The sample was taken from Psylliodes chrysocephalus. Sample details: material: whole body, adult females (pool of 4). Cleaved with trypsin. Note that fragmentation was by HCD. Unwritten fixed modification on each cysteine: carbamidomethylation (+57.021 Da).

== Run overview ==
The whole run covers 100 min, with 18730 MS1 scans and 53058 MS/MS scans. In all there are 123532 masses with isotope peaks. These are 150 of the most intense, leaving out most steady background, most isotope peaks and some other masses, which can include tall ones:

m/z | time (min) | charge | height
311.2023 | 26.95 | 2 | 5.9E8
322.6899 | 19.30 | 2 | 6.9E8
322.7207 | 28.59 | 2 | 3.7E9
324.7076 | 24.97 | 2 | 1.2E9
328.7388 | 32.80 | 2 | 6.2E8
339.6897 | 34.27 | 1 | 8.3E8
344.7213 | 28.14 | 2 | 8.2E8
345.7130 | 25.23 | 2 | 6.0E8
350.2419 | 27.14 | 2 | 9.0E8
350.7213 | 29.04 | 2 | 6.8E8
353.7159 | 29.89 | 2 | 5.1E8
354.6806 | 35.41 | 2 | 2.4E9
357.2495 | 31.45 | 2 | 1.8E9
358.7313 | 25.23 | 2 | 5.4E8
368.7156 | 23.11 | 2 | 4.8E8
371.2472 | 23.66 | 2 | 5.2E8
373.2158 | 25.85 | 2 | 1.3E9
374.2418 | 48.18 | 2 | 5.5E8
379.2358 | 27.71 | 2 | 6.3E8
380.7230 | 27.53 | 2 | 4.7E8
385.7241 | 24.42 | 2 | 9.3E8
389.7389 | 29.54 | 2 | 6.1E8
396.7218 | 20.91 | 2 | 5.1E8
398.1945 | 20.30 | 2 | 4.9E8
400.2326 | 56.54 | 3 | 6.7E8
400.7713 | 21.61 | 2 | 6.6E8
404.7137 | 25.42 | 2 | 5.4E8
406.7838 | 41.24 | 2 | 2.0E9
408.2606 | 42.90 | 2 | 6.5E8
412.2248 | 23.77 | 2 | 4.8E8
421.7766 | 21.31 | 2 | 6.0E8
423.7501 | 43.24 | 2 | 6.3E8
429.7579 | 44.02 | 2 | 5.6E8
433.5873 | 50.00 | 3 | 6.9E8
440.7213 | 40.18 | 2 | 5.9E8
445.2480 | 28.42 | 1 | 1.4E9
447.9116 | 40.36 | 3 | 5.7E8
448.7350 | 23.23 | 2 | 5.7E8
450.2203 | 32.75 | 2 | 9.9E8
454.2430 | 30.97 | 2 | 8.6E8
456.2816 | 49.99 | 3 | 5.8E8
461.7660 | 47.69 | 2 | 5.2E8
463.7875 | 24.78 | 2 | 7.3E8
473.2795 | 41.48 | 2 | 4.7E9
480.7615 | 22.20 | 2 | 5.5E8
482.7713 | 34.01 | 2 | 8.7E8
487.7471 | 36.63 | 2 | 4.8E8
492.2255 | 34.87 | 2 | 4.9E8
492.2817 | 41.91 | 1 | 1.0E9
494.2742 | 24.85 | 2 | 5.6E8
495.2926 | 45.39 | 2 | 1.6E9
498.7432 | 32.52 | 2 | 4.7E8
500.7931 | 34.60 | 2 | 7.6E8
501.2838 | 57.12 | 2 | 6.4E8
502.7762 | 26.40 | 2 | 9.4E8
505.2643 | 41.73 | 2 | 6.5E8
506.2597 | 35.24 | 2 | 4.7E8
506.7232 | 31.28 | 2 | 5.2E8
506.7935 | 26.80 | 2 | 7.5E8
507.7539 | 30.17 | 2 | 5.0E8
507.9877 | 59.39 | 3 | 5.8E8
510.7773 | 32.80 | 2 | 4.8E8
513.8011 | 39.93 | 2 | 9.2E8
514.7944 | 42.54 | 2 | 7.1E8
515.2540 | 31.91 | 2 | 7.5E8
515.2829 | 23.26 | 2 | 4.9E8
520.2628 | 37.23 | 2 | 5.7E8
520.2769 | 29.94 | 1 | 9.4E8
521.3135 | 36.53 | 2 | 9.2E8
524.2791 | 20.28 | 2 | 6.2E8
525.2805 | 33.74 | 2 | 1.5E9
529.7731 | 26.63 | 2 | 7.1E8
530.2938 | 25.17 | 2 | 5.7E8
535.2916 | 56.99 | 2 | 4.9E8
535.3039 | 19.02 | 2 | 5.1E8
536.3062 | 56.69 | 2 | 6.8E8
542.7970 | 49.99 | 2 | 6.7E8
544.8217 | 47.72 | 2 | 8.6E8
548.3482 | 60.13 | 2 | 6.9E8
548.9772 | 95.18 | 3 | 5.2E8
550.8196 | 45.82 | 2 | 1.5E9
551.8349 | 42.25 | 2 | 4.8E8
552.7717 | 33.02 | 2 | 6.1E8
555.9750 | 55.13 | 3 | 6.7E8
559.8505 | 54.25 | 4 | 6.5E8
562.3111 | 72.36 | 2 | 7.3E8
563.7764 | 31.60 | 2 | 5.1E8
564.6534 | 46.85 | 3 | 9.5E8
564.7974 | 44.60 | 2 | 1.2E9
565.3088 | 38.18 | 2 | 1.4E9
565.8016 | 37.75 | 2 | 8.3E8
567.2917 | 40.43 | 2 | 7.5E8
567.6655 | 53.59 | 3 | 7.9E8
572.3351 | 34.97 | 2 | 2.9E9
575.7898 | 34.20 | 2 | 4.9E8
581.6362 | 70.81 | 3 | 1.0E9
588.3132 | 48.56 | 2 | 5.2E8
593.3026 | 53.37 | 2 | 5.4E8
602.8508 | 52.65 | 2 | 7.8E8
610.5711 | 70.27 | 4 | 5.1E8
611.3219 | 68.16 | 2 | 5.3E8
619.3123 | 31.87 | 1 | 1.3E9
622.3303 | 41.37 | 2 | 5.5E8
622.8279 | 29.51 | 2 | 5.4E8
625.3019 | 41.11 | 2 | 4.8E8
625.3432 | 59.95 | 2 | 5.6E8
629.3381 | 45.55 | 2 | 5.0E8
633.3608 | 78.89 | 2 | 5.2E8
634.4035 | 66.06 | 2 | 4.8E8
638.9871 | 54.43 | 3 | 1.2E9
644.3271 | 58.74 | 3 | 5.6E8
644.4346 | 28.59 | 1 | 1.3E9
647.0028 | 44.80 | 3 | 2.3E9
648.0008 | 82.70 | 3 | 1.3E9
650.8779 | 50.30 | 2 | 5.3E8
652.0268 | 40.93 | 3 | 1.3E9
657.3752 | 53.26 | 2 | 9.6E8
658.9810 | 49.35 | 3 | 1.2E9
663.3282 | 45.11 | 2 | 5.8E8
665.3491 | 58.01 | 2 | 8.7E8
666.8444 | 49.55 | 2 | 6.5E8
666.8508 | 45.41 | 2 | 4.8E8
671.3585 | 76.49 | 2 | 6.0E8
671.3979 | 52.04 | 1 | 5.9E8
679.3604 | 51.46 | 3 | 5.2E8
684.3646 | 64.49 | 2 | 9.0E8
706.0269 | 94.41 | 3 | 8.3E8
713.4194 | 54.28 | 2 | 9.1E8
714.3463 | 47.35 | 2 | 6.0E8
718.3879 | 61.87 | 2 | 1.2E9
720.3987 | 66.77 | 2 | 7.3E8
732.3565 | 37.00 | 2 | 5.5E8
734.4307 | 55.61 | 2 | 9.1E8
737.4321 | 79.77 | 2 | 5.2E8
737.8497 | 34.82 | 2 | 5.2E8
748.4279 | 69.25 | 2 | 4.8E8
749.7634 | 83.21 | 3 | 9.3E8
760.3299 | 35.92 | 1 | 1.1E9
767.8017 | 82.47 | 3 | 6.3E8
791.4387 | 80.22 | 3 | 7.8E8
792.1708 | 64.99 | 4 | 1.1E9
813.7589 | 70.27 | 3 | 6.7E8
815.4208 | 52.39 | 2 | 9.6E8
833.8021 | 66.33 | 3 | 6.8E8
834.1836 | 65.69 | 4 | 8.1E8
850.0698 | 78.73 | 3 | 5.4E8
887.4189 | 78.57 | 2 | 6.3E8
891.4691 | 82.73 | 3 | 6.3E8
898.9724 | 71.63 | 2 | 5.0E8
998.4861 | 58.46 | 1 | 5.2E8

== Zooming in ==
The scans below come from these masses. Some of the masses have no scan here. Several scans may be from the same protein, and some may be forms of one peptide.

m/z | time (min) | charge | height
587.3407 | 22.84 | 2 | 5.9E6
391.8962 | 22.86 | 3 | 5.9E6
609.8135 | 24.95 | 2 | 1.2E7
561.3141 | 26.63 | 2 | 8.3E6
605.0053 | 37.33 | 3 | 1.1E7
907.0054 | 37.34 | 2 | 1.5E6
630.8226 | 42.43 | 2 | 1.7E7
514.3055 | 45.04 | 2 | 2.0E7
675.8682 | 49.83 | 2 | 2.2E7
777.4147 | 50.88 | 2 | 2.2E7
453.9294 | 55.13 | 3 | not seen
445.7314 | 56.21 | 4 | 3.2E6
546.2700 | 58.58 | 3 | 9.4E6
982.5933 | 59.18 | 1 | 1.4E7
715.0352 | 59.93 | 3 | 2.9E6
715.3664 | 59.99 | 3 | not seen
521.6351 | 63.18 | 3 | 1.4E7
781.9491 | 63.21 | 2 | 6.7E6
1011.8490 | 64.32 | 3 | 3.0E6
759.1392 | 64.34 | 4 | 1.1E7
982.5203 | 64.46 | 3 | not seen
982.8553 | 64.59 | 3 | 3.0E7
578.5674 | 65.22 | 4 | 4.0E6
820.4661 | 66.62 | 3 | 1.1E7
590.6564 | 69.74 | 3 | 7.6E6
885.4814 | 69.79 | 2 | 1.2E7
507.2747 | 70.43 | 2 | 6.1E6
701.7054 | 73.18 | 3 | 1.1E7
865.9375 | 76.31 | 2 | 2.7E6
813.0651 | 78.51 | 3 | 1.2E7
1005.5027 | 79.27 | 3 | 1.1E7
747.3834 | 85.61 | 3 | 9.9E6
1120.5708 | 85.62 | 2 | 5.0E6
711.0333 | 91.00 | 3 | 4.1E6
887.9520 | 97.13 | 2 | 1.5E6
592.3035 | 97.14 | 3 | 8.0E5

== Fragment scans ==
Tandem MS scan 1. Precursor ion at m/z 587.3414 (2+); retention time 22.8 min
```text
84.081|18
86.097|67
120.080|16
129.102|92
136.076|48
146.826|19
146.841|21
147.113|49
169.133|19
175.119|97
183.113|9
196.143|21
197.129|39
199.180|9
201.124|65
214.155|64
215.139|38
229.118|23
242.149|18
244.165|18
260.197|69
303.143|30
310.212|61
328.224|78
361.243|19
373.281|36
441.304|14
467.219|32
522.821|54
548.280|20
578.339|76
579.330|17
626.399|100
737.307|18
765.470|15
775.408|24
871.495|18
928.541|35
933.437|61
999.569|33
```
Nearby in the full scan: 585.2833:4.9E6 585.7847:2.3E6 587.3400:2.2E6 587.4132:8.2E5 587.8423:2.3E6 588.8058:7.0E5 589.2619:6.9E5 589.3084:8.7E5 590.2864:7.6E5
Labelled peaks: 175.119 (y1), 626.399 (y5), 522.821 (y8 2+), 229.118 (b2), 548.280 (b4), 871.495 (b7), 999.569 (b8), 765.470 (y6-NH3), 928.541 (y7-NH3), 201.124 (a2), 578.339 (precursor-H2O 2+), 214.155 (internal LQ-CO), 242.149 (internal LQ), 86.097 (imm. L/I), 136.076 (imm. Y)
Likeliest peptide: EVYRPILQR (0.98)

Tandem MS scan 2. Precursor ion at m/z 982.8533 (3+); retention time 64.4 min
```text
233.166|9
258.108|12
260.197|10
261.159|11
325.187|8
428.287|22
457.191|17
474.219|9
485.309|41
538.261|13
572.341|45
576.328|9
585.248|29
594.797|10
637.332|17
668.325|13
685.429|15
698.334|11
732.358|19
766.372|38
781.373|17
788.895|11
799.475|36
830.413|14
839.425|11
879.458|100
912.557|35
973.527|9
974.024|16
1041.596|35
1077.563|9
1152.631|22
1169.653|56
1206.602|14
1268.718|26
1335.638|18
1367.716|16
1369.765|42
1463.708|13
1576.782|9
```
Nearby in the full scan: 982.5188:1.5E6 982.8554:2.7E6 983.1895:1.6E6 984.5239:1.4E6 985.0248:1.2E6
Labelled peaks: 260.197 (y2), 428.287 (y4), 485.309 (y5), 572.341 (y6), 685.429 (y7), 799.475 (y8), 912.557 (y9), 1041.596 (y10), 1169.653 (y11), 1268.718 (y12), 1369.765 (y13), 538.261 (b5), 637.332 (b6), 766.372 (b7), 879.458 (b8), 1077.563 (b10), 1206.602 (b11), 1335.638 (b12), 668.325 (b12 2+), 1463.708 (b13), 732.358 (b13 2+), 1576.782 (b14), 788.895 (b14 2+), 839.425 (b15 2+), 1152.631 (y11-NH3), 576.328 (y11-H2O 2+), 594.797 (b11-H2O 2+), 830.413 (b15-H2O 2+), 258.108 (internal EQ), 457.191 (internal PTEE), 585.248 (internal PTEEQ), 698.334 (internal PTEEQL)
Likeliest peptide: GITHEVELPTEEQLTVQEINLSGPALK selected as M+1 (0.99)

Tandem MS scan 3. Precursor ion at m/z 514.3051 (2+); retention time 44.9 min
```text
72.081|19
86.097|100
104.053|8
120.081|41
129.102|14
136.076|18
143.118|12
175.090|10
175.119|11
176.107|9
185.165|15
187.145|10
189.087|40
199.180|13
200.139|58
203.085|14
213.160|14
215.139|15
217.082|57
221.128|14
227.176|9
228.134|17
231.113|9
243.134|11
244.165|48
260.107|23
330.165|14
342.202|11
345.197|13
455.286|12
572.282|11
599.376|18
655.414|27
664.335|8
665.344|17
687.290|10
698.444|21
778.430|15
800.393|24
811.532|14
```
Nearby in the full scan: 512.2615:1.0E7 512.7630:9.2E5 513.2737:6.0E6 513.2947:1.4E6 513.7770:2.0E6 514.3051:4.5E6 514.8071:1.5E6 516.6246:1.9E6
Labelled peaks: 244.165 (y2), 599.376 (y5), 698.444 (y6), 811.532 (y7), 217.082 (b2), 330.165 (b3), 129.102 (y1-H2O), 189.087 (a2), 185.165 (internal IV-CO), 213.160 (internal IV), 215.139 (internal EI-CO), 243.134 (internal EI), 342.202 (internal EIV), 455.286 (internal EIVL), 72.081 (imm. V), 86.097 (imm. L/I)
Likeliest peptide: SEIVLEIPK (0.99)

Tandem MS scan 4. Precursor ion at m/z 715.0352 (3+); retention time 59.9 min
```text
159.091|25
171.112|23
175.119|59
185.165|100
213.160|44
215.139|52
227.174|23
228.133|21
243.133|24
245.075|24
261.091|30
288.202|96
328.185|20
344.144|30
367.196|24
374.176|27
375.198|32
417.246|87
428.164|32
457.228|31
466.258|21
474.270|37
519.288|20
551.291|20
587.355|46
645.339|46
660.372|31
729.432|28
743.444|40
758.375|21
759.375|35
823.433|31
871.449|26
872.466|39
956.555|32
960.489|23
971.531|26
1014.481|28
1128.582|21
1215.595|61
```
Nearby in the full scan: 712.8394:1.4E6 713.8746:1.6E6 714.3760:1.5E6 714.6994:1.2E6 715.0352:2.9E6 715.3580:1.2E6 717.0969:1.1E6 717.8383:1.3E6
Labelled peaks: 375.198 (y3), 474.270 (y4), 587.355 (y5), 743.444 (y7), 660.372 (b6), 823.433 (b7)
Likeliest peptide: KDGVFIYFEDNAGVIVNNK selected as M+1 (0.90)

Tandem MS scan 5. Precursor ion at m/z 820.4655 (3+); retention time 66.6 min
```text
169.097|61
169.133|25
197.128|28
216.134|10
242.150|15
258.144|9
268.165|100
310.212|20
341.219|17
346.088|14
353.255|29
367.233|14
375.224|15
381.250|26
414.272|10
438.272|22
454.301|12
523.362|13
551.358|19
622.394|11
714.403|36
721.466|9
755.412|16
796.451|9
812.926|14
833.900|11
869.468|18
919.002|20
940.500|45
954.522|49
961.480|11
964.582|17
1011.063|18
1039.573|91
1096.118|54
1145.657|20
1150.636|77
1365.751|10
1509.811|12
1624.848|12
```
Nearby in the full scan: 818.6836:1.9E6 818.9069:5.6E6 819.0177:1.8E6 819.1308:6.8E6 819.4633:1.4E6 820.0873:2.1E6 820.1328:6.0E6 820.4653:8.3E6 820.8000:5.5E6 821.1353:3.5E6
Labelled peaks: no ion series assigned
Likeliest peptide: no confident match

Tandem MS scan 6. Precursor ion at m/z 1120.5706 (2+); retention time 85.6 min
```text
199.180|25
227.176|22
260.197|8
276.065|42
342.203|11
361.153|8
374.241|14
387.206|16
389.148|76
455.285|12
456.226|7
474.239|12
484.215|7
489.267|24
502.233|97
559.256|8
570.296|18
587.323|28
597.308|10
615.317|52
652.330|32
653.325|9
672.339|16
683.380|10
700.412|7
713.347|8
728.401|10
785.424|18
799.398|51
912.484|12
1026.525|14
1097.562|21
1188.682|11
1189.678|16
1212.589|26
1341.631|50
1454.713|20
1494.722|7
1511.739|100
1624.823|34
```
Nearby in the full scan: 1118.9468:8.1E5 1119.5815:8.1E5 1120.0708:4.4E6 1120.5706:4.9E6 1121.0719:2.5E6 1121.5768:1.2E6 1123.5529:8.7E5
Labelled peaks: 260.197 (y2), 374.241 (y3), 489.267 (y4), 652.330 (y5), 799.398 (y6), 912.484 (y7), 1026.525 (y8), 1097.562 (y9), 1212.589 (y10), 1341.631 (y11), 1454.713 (y12), 1511.739 (y13), 1624.823 (y14), 227.176 (b2), 387.206 (b3), 502.233 (b4), 615.317 (b5), 728.401 (b6), 785.424 (b7), 1494.722 (y13-NH3), 597.308 (b5-H2O), 199.180 (a2), 474.239 (a4), 587.323 (a5), 276.065 (internal CD), 342.203 (internal DLL), 389.148 (internal ICD)
Likeliest peptide: LICDLLGLEDANIFYDNLK selected as M+1 (0.99)

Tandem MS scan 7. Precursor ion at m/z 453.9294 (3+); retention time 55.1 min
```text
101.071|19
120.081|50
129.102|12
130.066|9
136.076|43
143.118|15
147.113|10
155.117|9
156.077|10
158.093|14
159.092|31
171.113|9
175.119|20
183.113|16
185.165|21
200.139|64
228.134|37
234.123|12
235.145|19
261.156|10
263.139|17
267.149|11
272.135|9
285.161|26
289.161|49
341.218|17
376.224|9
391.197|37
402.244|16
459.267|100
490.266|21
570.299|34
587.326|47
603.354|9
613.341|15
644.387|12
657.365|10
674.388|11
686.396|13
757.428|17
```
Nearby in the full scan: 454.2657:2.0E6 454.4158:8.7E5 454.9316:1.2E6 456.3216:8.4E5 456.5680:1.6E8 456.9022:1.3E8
Labelled peaks: 175.119 (y1), 289.161 (y3), 402.244 (y4), 459.267 (y5), 587.326 (y6), 686.396 (y7), 757.428 (y8), 228.134 (b2), 391.197 (b3), 490.266 (b4), 603.354 (b5), 674.388 (b6), 158.093 (y1-NH3), 272.135 (y3-NH3), 570.299 (y6-NH3), 657.365 (b6-NH3), 200.139 (a2), 143.118 (internal AV-CO), 171.113 (internal AV), 235.145 (internal YV-CO), 263.139 (internal YV), 376.224 (internal LYV), 101.071 (imm. Q), 136.076 (imm. Y)
Likeliest peptide: NLYVIAVQGIGGR (0.99)

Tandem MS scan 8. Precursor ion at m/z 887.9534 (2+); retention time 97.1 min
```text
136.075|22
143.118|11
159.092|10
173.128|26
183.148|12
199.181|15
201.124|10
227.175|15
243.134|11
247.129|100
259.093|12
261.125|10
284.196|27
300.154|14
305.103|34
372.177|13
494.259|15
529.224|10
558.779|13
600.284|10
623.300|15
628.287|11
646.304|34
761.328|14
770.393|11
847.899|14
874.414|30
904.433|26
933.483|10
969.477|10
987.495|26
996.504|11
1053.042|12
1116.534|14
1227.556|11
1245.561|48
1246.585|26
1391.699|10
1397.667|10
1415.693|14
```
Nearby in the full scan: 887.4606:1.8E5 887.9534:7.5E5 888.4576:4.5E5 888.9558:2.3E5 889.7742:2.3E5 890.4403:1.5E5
Labelled peaks: 247.129 (y2), 646.304 (b7), 761.328 (b8), 874.414 (b9), 987.495 (b10), 1116.534 (b11), 1245.561 (b12), 1415.693 (b14), 770.393 (y7-H2O), 529.224 (b6-H2O), 628.287 (b7-H2O), 969.477 (b10-H2O), 1227.556 (b12-H2O), 1397.667 (b14-H2O), 199.181 (internal IL-CO), 227.175 (internal IL), 243.134 (internal LE), 259.093 (internal EE), 284.196 (internal LGL), 300.154 (internal ELG), 372.177 (internal LEE)
Likeliest peptide: TGTDTAVDILEELGLLD (0.99)

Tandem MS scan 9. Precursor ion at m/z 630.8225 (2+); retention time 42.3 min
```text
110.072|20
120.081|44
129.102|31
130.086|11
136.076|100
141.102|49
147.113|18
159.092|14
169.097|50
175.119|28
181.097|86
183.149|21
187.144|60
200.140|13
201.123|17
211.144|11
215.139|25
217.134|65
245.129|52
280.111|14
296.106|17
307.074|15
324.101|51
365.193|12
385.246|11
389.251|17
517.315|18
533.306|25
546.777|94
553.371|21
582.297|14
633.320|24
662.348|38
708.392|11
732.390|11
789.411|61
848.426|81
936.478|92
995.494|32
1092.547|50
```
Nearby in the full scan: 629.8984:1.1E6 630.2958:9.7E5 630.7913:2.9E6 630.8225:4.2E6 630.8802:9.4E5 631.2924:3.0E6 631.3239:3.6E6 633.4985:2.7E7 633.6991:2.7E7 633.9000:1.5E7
Labelled peaks: 175.119 (y1), 533.306 (y5), 662.348 (y6), 848.426 (y7), 995.494 (y8), 1092.547 (y9), 546.777 (y9 2+), 582.297 (y10 2+), 169.097 (b2), 141.102 (a2), 120.081 (imm. F), 159.092 (imm. W)
Likeliest peptide: PAPFWESTAVR (0.99)

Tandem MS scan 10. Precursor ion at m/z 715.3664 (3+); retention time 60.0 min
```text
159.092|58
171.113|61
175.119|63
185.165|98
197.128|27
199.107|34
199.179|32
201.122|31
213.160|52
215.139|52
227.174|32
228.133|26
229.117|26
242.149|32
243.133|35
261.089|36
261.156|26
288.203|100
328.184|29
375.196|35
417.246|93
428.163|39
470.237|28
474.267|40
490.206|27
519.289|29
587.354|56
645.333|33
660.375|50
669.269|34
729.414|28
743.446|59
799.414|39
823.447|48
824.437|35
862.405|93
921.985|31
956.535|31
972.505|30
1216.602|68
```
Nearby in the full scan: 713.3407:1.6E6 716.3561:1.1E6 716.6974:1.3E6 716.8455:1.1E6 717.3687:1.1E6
Labelled peaks: 261.156 (y2), 375.196 (y3), 474.267 (y4), 587.354 (y5), 743.446 (y7), 660.375 (b6), 823.447 (b7)
Likeliest peptide: KDGVFIYFEDNAGVIVNNK selected as M+2 (0.80); KDGVFIYFEDN[+0.9840]AGVIVNNK selected as M+1 (0.10)

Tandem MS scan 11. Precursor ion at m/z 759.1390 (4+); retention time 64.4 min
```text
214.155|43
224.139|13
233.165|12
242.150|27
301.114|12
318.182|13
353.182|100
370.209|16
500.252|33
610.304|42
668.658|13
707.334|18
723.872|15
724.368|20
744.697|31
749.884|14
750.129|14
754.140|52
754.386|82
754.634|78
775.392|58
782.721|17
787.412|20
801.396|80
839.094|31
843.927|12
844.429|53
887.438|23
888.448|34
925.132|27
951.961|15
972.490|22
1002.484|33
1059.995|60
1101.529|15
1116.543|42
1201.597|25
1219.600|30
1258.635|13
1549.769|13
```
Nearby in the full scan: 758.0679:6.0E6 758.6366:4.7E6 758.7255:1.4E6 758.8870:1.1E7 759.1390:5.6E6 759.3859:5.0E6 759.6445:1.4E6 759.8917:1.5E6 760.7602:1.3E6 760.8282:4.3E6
Labelled peaks: 787.412 (y6), 844.429 (y7), 972.490 (y8), 1101.529 (y9), 1549.769 (y13), 775.392 (y13 2+), 843.927 (y14 2+), 887.438 (y15 2+), 951.961 (y16 2+), 1002.484 (y17 2+), 668.658 (y17 3+), 1059.995 (y18 2+), 1116.543 (y19 2+), 744.697 (y19 3+), 1201.597 (y21 2+), 801.396 (y21 3+), 839.094 (y22 3+), 242.150 (b2), 370.209 (b3), 224.139 (b2-H2O), 353.182 (b3-NH3), 500.252 (b4-NH3), 214.155 (a2), 754.140 (precursor-H2O 4+), 754.386 (precursor-NH3 4+), 318.182 (internal FLG), 754.634 (precursor-NH3 4+ isotope)
Likeliest peptide: QLQFLGLLDTESHPTLHEQGPEVTWR selected as M+2 (0.99)

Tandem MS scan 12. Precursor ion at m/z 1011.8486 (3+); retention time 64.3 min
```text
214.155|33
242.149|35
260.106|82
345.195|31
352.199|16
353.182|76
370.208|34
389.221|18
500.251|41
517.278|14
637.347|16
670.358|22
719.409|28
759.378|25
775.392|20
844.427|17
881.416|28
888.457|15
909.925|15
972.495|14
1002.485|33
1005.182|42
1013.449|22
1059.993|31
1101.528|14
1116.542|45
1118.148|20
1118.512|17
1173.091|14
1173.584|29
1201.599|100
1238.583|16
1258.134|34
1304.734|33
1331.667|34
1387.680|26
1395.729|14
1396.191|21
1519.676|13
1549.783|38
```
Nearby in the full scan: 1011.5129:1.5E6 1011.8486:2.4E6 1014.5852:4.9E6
Labelled peaks: 844.427 (y7), 972.495 (y8), 1101.528 (y9), 1238.583 (y10), 1549.783 (y13), 775.392 (y13 2+), 1002.485 (y17 2+), 1059.993 (y18 2+), 1116.542 (y19 2+), 1173.091 (y20 2+), 1201.599 (y21 2+), 1258.134 (y22 2+), 1331.667 (y23 2+), 242.149 (b2), 370.208 (b3), 517.278 (b4), 352.199 (b3-H2O), 353.182 (b3-NH3), 500.251 (b4-NH3), 670.358 (b6-NH3), 888.457 (b16-H2O 2+), 214.155 (a2), 1005.182 (precursor-H2O 3+), 389.221 (internal LQF), 1173.584 (y20 2+ isotope)
Likeliest peptide: QLQFLGLLDTESHPTLHEQGPEVTWR selected as M+2 (0.99)

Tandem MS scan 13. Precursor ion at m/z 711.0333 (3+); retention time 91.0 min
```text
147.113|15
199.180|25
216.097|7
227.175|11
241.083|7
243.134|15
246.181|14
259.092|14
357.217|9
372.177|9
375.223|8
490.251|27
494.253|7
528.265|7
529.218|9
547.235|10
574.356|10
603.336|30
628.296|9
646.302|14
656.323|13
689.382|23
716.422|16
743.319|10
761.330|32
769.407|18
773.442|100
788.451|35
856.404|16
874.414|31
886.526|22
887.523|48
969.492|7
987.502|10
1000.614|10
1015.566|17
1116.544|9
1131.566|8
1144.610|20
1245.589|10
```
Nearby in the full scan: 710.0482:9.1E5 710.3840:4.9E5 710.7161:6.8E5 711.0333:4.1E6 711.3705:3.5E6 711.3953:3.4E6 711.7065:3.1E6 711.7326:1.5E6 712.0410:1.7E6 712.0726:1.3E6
Compared with scan 8, the neutral mass is about 356.19 Da heavier. Shared peaks include that scan's b7, b8, b9, b10, b11 and b12.
Labelled peaks: 147.113 (y1), 246.181 (y2), 375.223 (y3), 490.251 (y4), 603.336 (y5), 716.422 (y6), 773.442 (y7), 886.526 (y8), 1015.566 (y9), 1144.610 (y10), 547.235 (b6), 646.302 (b7), 761.330 (b8), 874.414 (b9), 987.502 (b10), 1116.544 (b11), 1245.589 (b12), 357.217 (y3-H2O), 628.296 (b7-H2O), 743.319 (b8-H2O), 856.404 (b9-H2O), 969.492 (b10-H2O), 241.083 (internal EE-H2O), 243.134 (internal LE), 259.092 (internal EE), 372.177 (internal LEE)
Likeliest peptide: TGTDTAVDILEELGLLDEVK (0.90)
Another precursor seems to contribute: IIGADADIFSQIVVDAATAIK, 3+, precursor 711.06. Ions: 227.175 (b2), 574.356 (y6), 656.323 (b7), 689.382 (y7), 769.407 (b8), 788.451 (y8), 887.523 (y9), 1131.566 (b11)

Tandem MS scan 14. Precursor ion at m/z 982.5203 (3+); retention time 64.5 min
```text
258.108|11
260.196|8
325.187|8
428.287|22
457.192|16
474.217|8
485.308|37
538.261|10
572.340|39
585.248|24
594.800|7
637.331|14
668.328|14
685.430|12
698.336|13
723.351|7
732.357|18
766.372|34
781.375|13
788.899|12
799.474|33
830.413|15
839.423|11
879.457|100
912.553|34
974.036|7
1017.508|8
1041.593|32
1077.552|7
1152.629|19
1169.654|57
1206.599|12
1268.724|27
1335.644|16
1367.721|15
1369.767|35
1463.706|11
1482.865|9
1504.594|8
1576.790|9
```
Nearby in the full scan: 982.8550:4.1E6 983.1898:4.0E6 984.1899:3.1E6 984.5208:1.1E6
Labelled peaks: 260.196 (y2), 428.287 (y4), 485.308 (y5), 572.340 (y6), 685.430 (y7), 799.474 (y8), 912.553 (y9), 1041.593 (y10), 1169.654 (y11), 1268.724 (y12), 1369.767 (y13), 1482.865 (y14), 538.261 (b5), 637.331 (b6), 766.372 (b7), 879.457 (b8), 1077.552 (b10), 1206.599 (b11), 1335.644 (b12), 668.328 (b12 2+), 1463.706 (b13), 732.357 (b13 2+), 1576.790 (b14), 788.899 (b14 2+), 839.423 (b15 2+), 1017.508 (b18 2+), 1152.629 (y11-NH3), 594.800 (b11-H2O 2+), 723.351 (b13-H2O 2+), 830.413 (b15-H2O 2+), 258.108 (internal EQ), 457.192 (internal PTEE), 585.248 (internal PTEEQ), 698.336 (internal PTEEQL)
Likeliest peptide: GITHEVELPTEEQLTVQEINLSGPALK (0.99)

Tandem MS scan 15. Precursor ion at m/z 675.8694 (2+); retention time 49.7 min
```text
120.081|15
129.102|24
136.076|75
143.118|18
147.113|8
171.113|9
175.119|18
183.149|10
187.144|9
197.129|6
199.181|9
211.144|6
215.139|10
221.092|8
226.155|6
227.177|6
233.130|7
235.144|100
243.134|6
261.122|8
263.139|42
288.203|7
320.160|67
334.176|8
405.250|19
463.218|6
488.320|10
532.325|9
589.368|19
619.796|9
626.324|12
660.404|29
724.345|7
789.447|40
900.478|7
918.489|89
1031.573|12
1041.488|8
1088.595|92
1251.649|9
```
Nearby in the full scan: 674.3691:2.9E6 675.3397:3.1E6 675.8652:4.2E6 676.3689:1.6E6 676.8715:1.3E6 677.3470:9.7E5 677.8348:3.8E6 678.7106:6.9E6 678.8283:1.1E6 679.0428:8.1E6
Labelled peaks: 175.119 (y1), 288.203 (y2), 488.320 (y4), 589.368 (y5), 660.404 (y6), 789.447 (y7), 918.489 (y8), 1031.573 (y9), 1088.595 (y10), 1251.649 (y11), 263.139 (b2), 320.160 (b3), 900.478 (y8-H2O), 235.144 (a2), 143.118 (internal GI-CO), 171.113 (internal GI), 215.139 (internal IE-CO), 221.092 (internal YG), 243.134 (internal IE), 334.176 (internal YGI), 463.218 (internal YGIE), 136.076 (imm. Y)
Likeliest peptide: VYGIEEATTVLR (0.99)

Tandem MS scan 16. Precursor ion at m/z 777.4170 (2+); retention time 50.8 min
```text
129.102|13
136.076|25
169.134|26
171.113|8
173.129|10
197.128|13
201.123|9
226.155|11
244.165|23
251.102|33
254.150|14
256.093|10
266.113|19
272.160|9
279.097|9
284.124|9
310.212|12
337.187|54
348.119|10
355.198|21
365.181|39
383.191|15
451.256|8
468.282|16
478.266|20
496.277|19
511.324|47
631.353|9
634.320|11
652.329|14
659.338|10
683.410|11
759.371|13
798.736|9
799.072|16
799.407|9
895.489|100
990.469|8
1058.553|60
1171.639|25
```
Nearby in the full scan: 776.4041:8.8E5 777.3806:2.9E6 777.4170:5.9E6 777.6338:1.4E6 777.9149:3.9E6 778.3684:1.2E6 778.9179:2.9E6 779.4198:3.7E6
Labelled peaks: 244.165 (y2), 511.324 (y5), 683.410 (y7), 895.489 (y9), 1058.553 (y10), 1171.639 (y11), 284.124 (b3), 383.191 (b4), 496.277 (b5), 659.338 (b6), 129.102 (y1-H2O), 226.155 (y2-H2O), 266.113 (b3-H2O), 365.181 (b4-H2O), 478.266 (b5-H2O), 355.198 (a4), 468.282 (a5), 169.134 (internal PV-CO), 171.113 (internal GL), 197.128 (internal PV), 254.150 (internal GPV), 310.212 (internal PVL), 136.076 (imm. Y)
Likeliest peptide: EGPVLYPDATPGLPK (0.99)

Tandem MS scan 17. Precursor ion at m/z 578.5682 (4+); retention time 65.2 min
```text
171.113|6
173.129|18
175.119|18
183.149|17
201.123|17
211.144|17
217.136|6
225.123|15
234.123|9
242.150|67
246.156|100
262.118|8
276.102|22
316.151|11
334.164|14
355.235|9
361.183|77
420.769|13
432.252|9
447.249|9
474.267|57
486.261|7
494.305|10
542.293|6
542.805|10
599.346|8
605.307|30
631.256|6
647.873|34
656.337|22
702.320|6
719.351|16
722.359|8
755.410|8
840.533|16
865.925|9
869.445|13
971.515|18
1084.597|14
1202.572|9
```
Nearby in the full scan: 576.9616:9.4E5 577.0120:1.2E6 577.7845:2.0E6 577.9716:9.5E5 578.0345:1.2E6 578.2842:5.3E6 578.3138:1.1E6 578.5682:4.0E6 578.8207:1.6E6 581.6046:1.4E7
Labelled peaks: 971.515 (y9), 486.261 (y9 2+), 1084.597 (y10), 542.805 (y10 2+), 599.346 (y11 2+), 647.873 (y12 2+), 432.252 (y12 3+), 542.293 (b6), 656.337 (b7), 755.410 (b8), 869.445 (b9), 201.123 (y2-NH3), 316.151 (internal LSD)
Likeliest peptide: KEGGLGNVNFPLLSDLTHSIAK selected as M+1 (0.90)

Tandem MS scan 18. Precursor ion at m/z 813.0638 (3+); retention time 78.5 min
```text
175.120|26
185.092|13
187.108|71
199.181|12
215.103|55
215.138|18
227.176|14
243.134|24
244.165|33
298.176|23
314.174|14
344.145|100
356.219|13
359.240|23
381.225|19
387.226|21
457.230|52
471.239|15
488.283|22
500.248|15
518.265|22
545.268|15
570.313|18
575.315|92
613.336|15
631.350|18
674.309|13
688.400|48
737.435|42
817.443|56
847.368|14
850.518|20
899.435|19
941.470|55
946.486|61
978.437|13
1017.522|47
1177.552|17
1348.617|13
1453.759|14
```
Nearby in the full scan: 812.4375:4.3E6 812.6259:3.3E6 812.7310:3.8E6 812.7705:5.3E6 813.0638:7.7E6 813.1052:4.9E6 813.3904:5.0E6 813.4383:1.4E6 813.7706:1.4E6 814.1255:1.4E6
Labelled peaks: 175.120 (y1), 359.240 (y3), 488.283 (y4), 575.315 (y5), 688.400 (y6), 817.443 (y7), 946.486 (y8), 1017.522 (y9), 1177.552 (y10), 1348.617 (y12), 387.226 (b4), 518.265 (b5), 631.350 (b6), 185.092 (b2-H2O), 298.176 (b3-H2O), 613.336 (b6-H2O), 199.181 (internal IL-CO), 215.138 (internal TL), 227.176 (internal IL), 243.134 (internal LE), 314.174 (internal EAL), 356.219 (internal ILE)
Likeliest peptide: TTLAMILEGASGNCAEEISEALR selected as M+1 (0.99)

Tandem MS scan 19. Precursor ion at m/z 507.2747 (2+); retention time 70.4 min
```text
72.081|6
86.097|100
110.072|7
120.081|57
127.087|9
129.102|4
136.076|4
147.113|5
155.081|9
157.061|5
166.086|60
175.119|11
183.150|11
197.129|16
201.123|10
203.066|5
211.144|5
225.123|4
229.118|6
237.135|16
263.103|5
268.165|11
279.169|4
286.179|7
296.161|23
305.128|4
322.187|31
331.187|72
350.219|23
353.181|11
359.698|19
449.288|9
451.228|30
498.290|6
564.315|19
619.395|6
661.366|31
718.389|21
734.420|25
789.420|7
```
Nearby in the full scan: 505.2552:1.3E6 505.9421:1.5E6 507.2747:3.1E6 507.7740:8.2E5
Labelled peaks: 175.119 (y1), 322.187 (y2), 451.228 (y3), 564.315 (y4), 661.366 (y5), 331.187 (y5 2+), 718.389 (y6), 359.698 (y6 2+), 789.420 (y7), 225.123 (b2), 296.161 (b3), 353.181 (b4), 197.129 (a2), 268.165 (a3), 127.087 (internal GP-CO), 155.081 (internal GP), 183.150 (internal PL-CO), 211.144 (internal PL), 86.097 (imm. L/I), 120.081 (imm. F)
Likeliest peptide: [-17.0265]-QLAGPLEFR (0.99)

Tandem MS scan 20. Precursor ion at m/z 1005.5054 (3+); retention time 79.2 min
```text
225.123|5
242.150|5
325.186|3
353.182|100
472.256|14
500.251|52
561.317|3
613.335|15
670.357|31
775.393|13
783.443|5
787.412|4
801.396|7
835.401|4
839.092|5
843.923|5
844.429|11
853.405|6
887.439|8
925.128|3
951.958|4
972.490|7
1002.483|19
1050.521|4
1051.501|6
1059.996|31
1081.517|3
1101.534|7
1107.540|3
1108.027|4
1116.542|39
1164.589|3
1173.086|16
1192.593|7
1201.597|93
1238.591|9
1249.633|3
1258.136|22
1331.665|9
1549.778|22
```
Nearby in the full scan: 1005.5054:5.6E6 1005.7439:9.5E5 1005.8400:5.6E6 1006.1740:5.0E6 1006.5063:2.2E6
Labelled peaks: 561.317 (y4), 787.412 (y6), 844.429 (y7), 972.490 (y8), 1101.534 (y9), 1238.591 (y10), 1549.778 (y13), 775.393 (y13 2+), 843.923 (y14 2+), 887.439 (y15 2+), 951.958 (y16 2+), 1002.483 (y17 2+), 1059.996 (y18 2+), 1116.542 (y19 2+), 1173.086 (y20 2+), 1201.597 (y21 2+), 1258.136 (y22 2+), 1331.665 (y23 2+), 225.123 (b2), 353.182 (b3), 500.251 (b4), 613.335 (b5), 670.357 (b6), 783.443 (b7), 835.401 (y14-NH3 2+), 1107.540 (y19-H2O 2+), 1108.027 (y19-NH3 2+), 1192.593 (y21-H2O 2+), 325.186 (a3), 472.256 (a4), 242.150 (internal LQ)
Likeliest peptide: [-17.0265]-QLQFLGLLDTESHPTLHEQGPEVTWR (0.99)

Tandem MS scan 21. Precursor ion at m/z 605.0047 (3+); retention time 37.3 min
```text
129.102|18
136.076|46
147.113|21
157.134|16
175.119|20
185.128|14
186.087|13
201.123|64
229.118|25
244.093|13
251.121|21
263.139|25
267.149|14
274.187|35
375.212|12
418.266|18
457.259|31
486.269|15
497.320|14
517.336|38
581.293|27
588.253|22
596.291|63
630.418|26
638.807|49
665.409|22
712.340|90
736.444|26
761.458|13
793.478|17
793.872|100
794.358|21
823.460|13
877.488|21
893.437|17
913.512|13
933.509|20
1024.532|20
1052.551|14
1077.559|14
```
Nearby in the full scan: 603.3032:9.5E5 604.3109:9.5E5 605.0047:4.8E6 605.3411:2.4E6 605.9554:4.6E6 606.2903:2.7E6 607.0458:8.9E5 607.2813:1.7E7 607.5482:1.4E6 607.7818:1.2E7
Labelled peaks: 147.113 (y1), 418.266 (y4), 517.336 (y5), 630.418 (y6), 761.458 (y7), 933.509 (y9), 1077.559 (y11), 497.320 (b4), 665.409 (b6), 736.444 (b7), 1052.551 (b11), 129.102 (y1-H2O), 201.123 (y4-NH3 2+)
Likeliest peptide: LNRLPAAGSGDMIVATVK (0.99)

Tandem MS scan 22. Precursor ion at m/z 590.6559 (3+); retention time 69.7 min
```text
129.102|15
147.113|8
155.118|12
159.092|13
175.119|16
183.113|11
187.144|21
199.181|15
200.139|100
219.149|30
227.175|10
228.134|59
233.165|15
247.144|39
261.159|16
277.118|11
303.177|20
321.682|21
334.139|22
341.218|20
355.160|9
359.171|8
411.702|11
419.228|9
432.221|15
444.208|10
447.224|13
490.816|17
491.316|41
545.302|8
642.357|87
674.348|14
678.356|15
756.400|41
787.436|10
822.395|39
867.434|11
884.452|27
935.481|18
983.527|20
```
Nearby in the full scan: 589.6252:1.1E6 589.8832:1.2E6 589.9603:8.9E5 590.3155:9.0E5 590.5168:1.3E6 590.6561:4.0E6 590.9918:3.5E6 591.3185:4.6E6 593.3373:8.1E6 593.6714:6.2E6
Labelled peaks: 175.119 (y1), 303.177 (y2), 432.221 (y3), 545.302 (y4), 642.357 (y5), 321.682 (y5 2+), 756.400 (y6), 884.452 (y7), 983.527 (y8), 228.134 (b2), 341.218 (b3), 674.348 (b6), 787.436 (b7), 867.434 (y7-NH3), 200.139 (a2), 199.181 (internal II-CO), 227.175 (internal II), 233.165 (internal IF-CO), 261.159 (internal IF), 277.118 (internal FE), 334.139 (internal FEG), 447.224 (internal IFEG)
Likeliest peptide: NIIFEGIVQNPLEQR (0.99)

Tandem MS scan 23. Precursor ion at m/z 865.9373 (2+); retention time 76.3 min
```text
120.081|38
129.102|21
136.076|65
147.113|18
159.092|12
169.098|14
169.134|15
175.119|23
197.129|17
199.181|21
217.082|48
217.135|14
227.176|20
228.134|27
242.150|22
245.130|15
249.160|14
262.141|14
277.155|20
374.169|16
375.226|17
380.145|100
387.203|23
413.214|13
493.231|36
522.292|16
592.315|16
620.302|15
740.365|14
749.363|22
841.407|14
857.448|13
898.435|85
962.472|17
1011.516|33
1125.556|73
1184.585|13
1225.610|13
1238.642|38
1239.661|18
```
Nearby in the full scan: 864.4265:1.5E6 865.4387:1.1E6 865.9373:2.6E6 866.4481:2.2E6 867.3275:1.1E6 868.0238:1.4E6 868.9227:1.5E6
Labelled peaks: 147.113 (y1), 262.141 (y2), 375.226 (y3), 522.292 (y4), 740.365 (y6), 841.407 (y7), 898.435 (y8), 1011.516 (y9), 1125.556 (y10), 1238.642 (y11), 217.082 (b2), 380.145 (b3), 493.231 (b4), 129.102 (y1-H2O), 199.181 (internal LL-CO), 227.176 (internal LL), 228.134 (internal LN), 249.160 (internal YL-CO), 277.155 (internal YL), 120.081 (imm. F), 136.076 (imm. Y)
Likeliest peptide: SEYLLNIGTSMFLDK (0.99)

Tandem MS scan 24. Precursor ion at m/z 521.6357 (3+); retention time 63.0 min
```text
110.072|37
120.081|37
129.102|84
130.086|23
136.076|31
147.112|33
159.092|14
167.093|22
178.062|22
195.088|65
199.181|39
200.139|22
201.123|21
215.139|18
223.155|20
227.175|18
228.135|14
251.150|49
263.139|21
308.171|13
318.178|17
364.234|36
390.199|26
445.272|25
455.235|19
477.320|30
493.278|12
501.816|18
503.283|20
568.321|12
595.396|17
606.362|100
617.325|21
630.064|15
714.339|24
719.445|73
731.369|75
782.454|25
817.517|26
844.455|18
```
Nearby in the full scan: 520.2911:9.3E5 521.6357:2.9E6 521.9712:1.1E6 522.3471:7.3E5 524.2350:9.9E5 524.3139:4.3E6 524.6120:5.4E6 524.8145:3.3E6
Labelled peaks: 147.112 (y1), 390.199 (y3), 503.283 (y4), 617.325 (y5), 731.369 (y6), 844.455 (y7), 251.150 (b2), 364.234 (b3), 477.320 (b4), 606.362 (b5), 719.445 (b6), 129.102 (y1-H2O), 130.086 (y1-NH3), 714.339 (y6-NH3), 223.155 (a2), 199.181 (internal II-CO), 200.139 (internal LN-CO), 227.175 (internal II), 228.135 (internal LN), 110.072 (imm. H)
Likeliest peptide: HIILELLNNLNEK (0.99)

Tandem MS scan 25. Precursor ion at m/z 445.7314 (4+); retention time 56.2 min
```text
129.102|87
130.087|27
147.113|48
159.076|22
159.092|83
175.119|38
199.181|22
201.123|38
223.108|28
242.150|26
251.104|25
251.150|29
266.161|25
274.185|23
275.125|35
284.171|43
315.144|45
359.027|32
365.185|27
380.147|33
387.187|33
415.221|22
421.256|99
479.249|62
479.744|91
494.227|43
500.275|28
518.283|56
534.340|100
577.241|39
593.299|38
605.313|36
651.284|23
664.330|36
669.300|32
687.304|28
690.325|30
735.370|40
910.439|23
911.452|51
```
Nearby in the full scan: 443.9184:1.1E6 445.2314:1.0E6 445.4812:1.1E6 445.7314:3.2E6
Labelled peaks: 147.113 (y1), 284.171 (y2), 518.283 (y4), 605.313 (y5), 577.241 (b4), 690.325 (b5), 129.102 (y1-H2O), 130.087 (y1-NH3), 266.161 (y2-H2O), 500.275 (y4-H2O), 415.221 (y7-H2O 2+), 479.249 (y8-H2O 2+), 479.744 (y8-NH3 2+), 159.092 (imm. W)
Likeliest peptide: FDWQLLQELSPHHK selected as M+2 (0.90)

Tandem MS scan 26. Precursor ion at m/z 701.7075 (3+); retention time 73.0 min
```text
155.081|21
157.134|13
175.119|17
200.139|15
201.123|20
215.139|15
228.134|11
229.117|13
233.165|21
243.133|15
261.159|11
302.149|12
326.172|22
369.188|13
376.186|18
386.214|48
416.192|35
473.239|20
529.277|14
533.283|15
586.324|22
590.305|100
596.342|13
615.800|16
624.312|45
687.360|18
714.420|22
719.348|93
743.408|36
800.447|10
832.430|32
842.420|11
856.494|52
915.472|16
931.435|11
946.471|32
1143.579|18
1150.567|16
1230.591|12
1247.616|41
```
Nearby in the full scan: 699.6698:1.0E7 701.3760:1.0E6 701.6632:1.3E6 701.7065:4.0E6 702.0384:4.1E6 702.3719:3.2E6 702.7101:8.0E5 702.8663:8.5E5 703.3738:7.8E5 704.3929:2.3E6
Labelled peaks: 175.119 (y1), 386.214 (y3), 533.283 (y4), 590.305 (y5), 719.348 (y6), 832.430 (y7), 946.471 (y8), 1150.567 (y10), 1247.616 (y11), 624.312 (y11 2+), 596.342 (b6), 743.408 (b7), 856.494 (b8), 369.188 (y3-NH3), 1230.591 (y11-NH3), 615.800 (y11-NH3 2+), 155.081 (internal PG), 200.139 (internal AK), 201.123 (internal LD-CO), 215.139 (internal LE-CO), 228.134 (internal NL), 229.117 (internal LD), 233.165 (internal FL-CO), 243.133 (internal LE), 261.159 (internal FL), 302.149 (internal PGF), 326.172 (internal PLD), 376.186 (internal LDF), 416.192 (internal PGFN), 473.239 (internal PLDF), 529.277 (internal PGFNL), 586.324 (internal PLDFL)
Likeliest peptide: AAKPLDFLPGFNLEGFPNR (0.99)

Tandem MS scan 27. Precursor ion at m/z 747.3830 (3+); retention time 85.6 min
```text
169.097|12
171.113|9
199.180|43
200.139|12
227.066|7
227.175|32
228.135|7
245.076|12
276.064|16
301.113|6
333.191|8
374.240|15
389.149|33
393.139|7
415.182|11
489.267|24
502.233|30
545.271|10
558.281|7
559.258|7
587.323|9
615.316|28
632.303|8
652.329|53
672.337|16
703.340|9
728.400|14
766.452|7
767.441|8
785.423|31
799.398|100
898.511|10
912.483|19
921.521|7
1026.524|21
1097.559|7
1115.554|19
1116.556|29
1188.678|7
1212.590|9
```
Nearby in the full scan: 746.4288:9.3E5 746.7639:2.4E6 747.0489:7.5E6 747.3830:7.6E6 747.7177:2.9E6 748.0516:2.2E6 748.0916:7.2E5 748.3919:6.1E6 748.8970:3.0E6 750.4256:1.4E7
Labelled peaks: 374.240 (y3), 489.267 (y4), 652.329 (y5), 799.398 (y6), 912.483 (y7), 1026.524 (y8), 1097.559 (y9), 1212.590 (y10), 227.175 (b2), 502.233 (b4), 615.316 (b5), 728.400 (b6), 785.423 (b7), 898.511 (b8), 199.180 (a2), 587.323 (a5), 171.113 (internal LG), 200.139 (internal NI-CO), 227.066 (internal ED-H2O), 228.135 (internal NI), 245.076 (internal ED), 276.064 (internal CD), 301.113 (internal DAN), 389.149 (internal ICD), 393.139 (internal YDN), 415.182 (internal GLED)
Likeliest peptide: LICDLLGLEDANIFYDNLK selected as M+1 (0.99)

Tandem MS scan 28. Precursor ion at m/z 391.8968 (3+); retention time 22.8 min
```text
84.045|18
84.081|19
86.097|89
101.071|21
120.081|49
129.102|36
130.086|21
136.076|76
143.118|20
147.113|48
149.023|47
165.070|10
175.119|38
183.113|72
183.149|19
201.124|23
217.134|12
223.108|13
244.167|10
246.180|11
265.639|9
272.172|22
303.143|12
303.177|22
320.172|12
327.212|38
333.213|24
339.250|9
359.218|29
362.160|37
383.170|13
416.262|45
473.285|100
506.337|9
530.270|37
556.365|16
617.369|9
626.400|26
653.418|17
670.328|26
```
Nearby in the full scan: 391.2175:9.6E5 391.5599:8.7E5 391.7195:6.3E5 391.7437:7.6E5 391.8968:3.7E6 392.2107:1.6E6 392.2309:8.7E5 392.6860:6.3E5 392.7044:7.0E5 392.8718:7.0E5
Labelled peaks: 175.119 (y1), 303.177 (y2), 416.262 (y3), 626.400 (y5), 473.285 (y7 2+), 530.270 (b4-H2O), 265.639 (b4-H2O 2+), 201.124 (a2), 84.045 (imm. E-H2O), 86.097 (imm. L/I), 101.071 (imm. Q), 136.076 (imm. Y)
Likeliest peptide: EVYRPILQR (0.99)

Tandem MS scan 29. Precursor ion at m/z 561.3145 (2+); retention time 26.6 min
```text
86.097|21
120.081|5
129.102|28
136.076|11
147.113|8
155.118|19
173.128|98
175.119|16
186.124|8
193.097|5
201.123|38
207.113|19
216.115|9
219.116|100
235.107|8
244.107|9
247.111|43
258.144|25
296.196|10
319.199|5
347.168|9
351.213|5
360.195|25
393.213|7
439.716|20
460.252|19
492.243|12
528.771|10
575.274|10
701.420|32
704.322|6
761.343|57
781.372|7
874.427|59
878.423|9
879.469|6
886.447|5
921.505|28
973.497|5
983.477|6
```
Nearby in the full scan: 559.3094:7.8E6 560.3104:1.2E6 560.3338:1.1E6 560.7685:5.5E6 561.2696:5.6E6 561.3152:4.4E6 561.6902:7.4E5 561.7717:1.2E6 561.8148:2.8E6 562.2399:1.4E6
Labelled peaks: 147.113 (y1), 319.199 (y3), 701.420 (y7), 351.213 (y7 2+), 921.505 (y9), 201.123 (b2), 258.144 (b3), 129.102 (y1-H2O), 173.128 (a2), 86.097 (imm. L/I), 136.076 (imm. Y)
Likeliest peptide: TVGYPTAIATK (0.99)
Another precursor seems to contribute: M[+15.9949]VLGEDIGDR, 2+, precursor 560.77. Ions: 175.119 (y1), 247.111 (b2), 347.168 (y3), 360.195 (b3), 460.252 (y4), 575.274 (y5), 704.322 (y6), 761.343 (y7), 874.427 (y8), 973.497 (y9)

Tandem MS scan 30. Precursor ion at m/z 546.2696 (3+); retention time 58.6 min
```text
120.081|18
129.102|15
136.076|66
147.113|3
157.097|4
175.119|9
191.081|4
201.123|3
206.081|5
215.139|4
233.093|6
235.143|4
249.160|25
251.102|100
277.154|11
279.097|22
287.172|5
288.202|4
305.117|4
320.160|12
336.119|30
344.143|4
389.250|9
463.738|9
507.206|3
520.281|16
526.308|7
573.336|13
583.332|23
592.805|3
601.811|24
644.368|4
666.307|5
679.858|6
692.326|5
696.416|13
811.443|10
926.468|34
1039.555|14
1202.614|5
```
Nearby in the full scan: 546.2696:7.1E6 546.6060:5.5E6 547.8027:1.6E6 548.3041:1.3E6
Labelled peaks: 175.119 (y1), 288.202 (y2), 389.250 (y3), 526.308 (y4), 583.332 (y5), 696.416 (y6), 811.443 (y7), 926.468 (y8), 463.738 (y8 2+), 1039.555 (y9), 520.281 (y9 2+), 1202.614 (y10), 601.811 (y10 2+), 679.858 (y12 2+), 279.097 (b2), 336.119 (b3), 592.805 (y10-H2O 2+), 251.102 (a2), 129.102 (internal GV-CO), 157.097 (internal GV), 215.139 (internal TL), 249.160 (internal YL-CO), 277.154 (internal YL), 320.160 (internal YGV), 344.143 (internal LDD), 507.206 (internal YLDD), 136.076 (imm. Y)
Likeliest peptide: DYGVYLDDLGHTLR (0.99)

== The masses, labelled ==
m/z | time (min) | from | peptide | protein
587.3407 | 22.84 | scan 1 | EVYRPILQR | Saccharopine dehydrogenase (NAD(+), L-glutamate-forming) (A0A9P0CQT4)
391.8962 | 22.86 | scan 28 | EVYRPILQR | Saccharopine dehydrogenase (NAD(+), L-glutamate-forming) (A0A9P0CQT4)
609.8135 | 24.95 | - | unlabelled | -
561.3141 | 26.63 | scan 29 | TVGYPTAIATK | Saccharopine dehydrogenase (NAD(+), L-glutamate-forming) (A0A9P0CQT4)
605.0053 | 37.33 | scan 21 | LNRLPAAGSGDMIVATVK | Large ribosomal subunit protein uL14 (A0A9P0D0Y4)
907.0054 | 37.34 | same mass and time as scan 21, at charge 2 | LNRLPAAGSGDMIVATVK | Large ribosomal subunit protein uL14 (A0A9P0D0Y4)
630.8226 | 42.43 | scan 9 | PAPFWESTAVR | thioredoxin-dependent peroxiredoxin (A0A9P0D5B9)
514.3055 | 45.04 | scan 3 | SEIVLEIPK | Serpin domain-containing protein (A0A9P0G8C3)
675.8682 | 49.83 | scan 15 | VYGIEEATTVLR | Saccharopine dehydrogenase (NAD(+), L-glutamate-forming) (A0A9P0CQT4)
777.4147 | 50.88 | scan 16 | EGPVLYPDATPGLPK | NADH dehydrogenase [ubiquinone] 1 alpha subcomplex subunit 8 (A0A9P0CPE0)
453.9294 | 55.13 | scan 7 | NLYVIAVQGIGGR | Large ribosomal subunit protein uL14 (A0A9P0D0Y4)
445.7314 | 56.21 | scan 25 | FDWQLLQELSPHHK selected as M+2 | Serpin domain-containing protein (A0A9P0G8C3)
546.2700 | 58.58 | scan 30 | DYGVYLDDLGHTLR | thioredoxin-dependent peroxiredoxin (A0A9P0D5B9)
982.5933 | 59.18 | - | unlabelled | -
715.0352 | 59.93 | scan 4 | KDGVFIYFEDNAGVIVNNK selected as M+1 | Large ribosomal subunit protein uL14 (A0A9P0D0Y4)
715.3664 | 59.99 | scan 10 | KDGVFIYFEDNAGVIVNNK selected as M+2 (uncertain) | Large ribosomal subunit protein uL14 (A0A9P0D0Y4)
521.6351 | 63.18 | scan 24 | HIILELLNNLNEK | Serpin domain-containing protein (A0A9P0G8C3)
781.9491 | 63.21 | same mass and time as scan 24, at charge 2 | HIILELLNNLNEK | Serpin domain-containing protein (A0A9P0G8C3)
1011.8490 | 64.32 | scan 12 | QLQFLGLLDTESHPTLHEQGPEVTWR selected as M+2 | Saccharopine dehydrogenase (NAD(+), L-glutamate-forming) (A0A9P0CQT4)
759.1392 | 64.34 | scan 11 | QLQFLGLLDTESHPTLHEQGPEVTWR selected as M+2 | Saccharopine dehydrogenase (NAD(+), L-glutamate-forming) (A0A9P0CQT4)
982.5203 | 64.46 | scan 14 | GITHEVELPTEEQLTVQEINLSGPALK | NADH dehydrogenase [ubiquinone] 1 alpha subcomplex subunit 8 (A0A9P0CPE0)
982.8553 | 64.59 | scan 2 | GITHEVELPTEEQLTVQEINLSGPALK selected as M+1 | NADH dehydrogenase [ubiquinone] 1 alpha subcomplex subunit 8 (A0A9P0CPE0)
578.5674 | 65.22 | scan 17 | KEGGLGNVNFPLLSDLTHSIAK selected as M+1 | thioredoxin-dependent peroxiredoxin (A0A9P0D5B9)
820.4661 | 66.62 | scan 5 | unlabelled | -
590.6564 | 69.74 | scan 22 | NIIFEGIVQNPLEQR | Serpin domain-containing protein (A0A9P0G8C3)
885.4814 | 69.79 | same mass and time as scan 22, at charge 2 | NIIFEGIVQNPLEQR | Serpin domain-containing protein (A0A9P0G8C3)
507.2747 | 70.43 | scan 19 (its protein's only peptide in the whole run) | [-17.0265]-QLAGPLEFR | Phosducin domain-containing protein (A0A9P0CYH7) (rests on one peptide)
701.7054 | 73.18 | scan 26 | AAKPLDFLPGFNLEGFPNR | Saccharopine dehydrogenase (NAD(+), L-glutamate-forming) (A0A9P0CQT4)
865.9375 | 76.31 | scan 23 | SEYLLNIGTSMFLDK | Serpin domain-containing protein (A0A9P0G8C3)
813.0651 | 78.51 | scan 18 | TTLAMILEGASGNCAEEISEALR selected as M+1 | Serpin domain-containing protein (A0A9P0G8C3)
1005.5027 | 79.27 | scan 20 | [-17.0265]-QLQFLGLLDTESHPTLHEQGPEVTWR | Saccharopine dehydrogenase (NAD(+), L-glutamate-forming) (A0A9P0CQT4)
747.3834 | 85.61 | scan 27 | LICDLLGLEDANIFYDNLK selected as M+1 | Saccharopine dehydrogenase (NAD(+), L-glutamate-forming) (A0A9P0CQT4)
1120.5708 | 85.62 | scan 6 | LICDLLGLEDANIFYDNLK selected as M+1 | Saccharopine dehydrogenase (NAD(+), L-glutamate-forming) (A0A9P0CQT4)
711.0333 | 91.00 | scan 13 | TGTDTAVDILEELGLLDEVK | Saccharopine dehydrogenase (NAD(+), L-glutamate-forming) (A0A9P0CQT4)
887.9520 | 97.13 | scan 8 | TGTDTAVDILEELGLLD | Saccharopine dehydrogenase (NAD(+), L-glutamate-forming) (A0A9P0CQT4)
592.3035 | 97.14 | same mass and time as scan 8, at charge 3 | TGTDTAVDILEELGLLD | Saccharopine dehydrogenase (NAD(+), L-glutamate-forming) (A0A9P0CQT4)

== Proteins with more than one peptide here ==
- Scans 1, 6, 8, 11, 12, 13, 15, 20, 26, 27, 28 and 29: 8 peptides of Saccharopine dehydrogenase (NAD(+), L-glutamate-forming) (PSYICH_LOCUS3870, A0A9P0CQT4). These scans cover residues 691-709, 717-728, 742-767, 769-787, 794-813, 879-889 and 908-916 of its 931 residues.
- Scans 2, 14 and 16: 2 peptides of NADH dehydrogenase [ubiquinone] 1 alpha subcomplex subunit 8 (PSYICH_LOCUS3389, A0A9P0CPE0). These scans cover residues 2-28 and 144-158 of its 175 residues.
- Scans 3, 18, 22, 23, 24 and 25: 6 peptides of Serpin domain-containing protein (PSYICH_LOCUS4499, A0A9P0G8C3). These scans cover residues 72-85, 142-156, 556-578, 589-601, 781-789 and 880-894 of its 923 residues.
- Scans 4, 7, 10 and 21: 3 peptides of Large ribosomal subunit protein uL14 (PSYICH_LOCUS8605, A0A9P0D0Y4). These scans cover residues 32-62 and 87-105 of its 132 residues.
- Scans 9, 17 and 30: 3 peptides of thioredoxin-dependent peroxiredoxin (PSYICH_LOCUS12073, A0A9P0D5B9). These scans cover residues 55-65 and 136-171 of its 241 residues.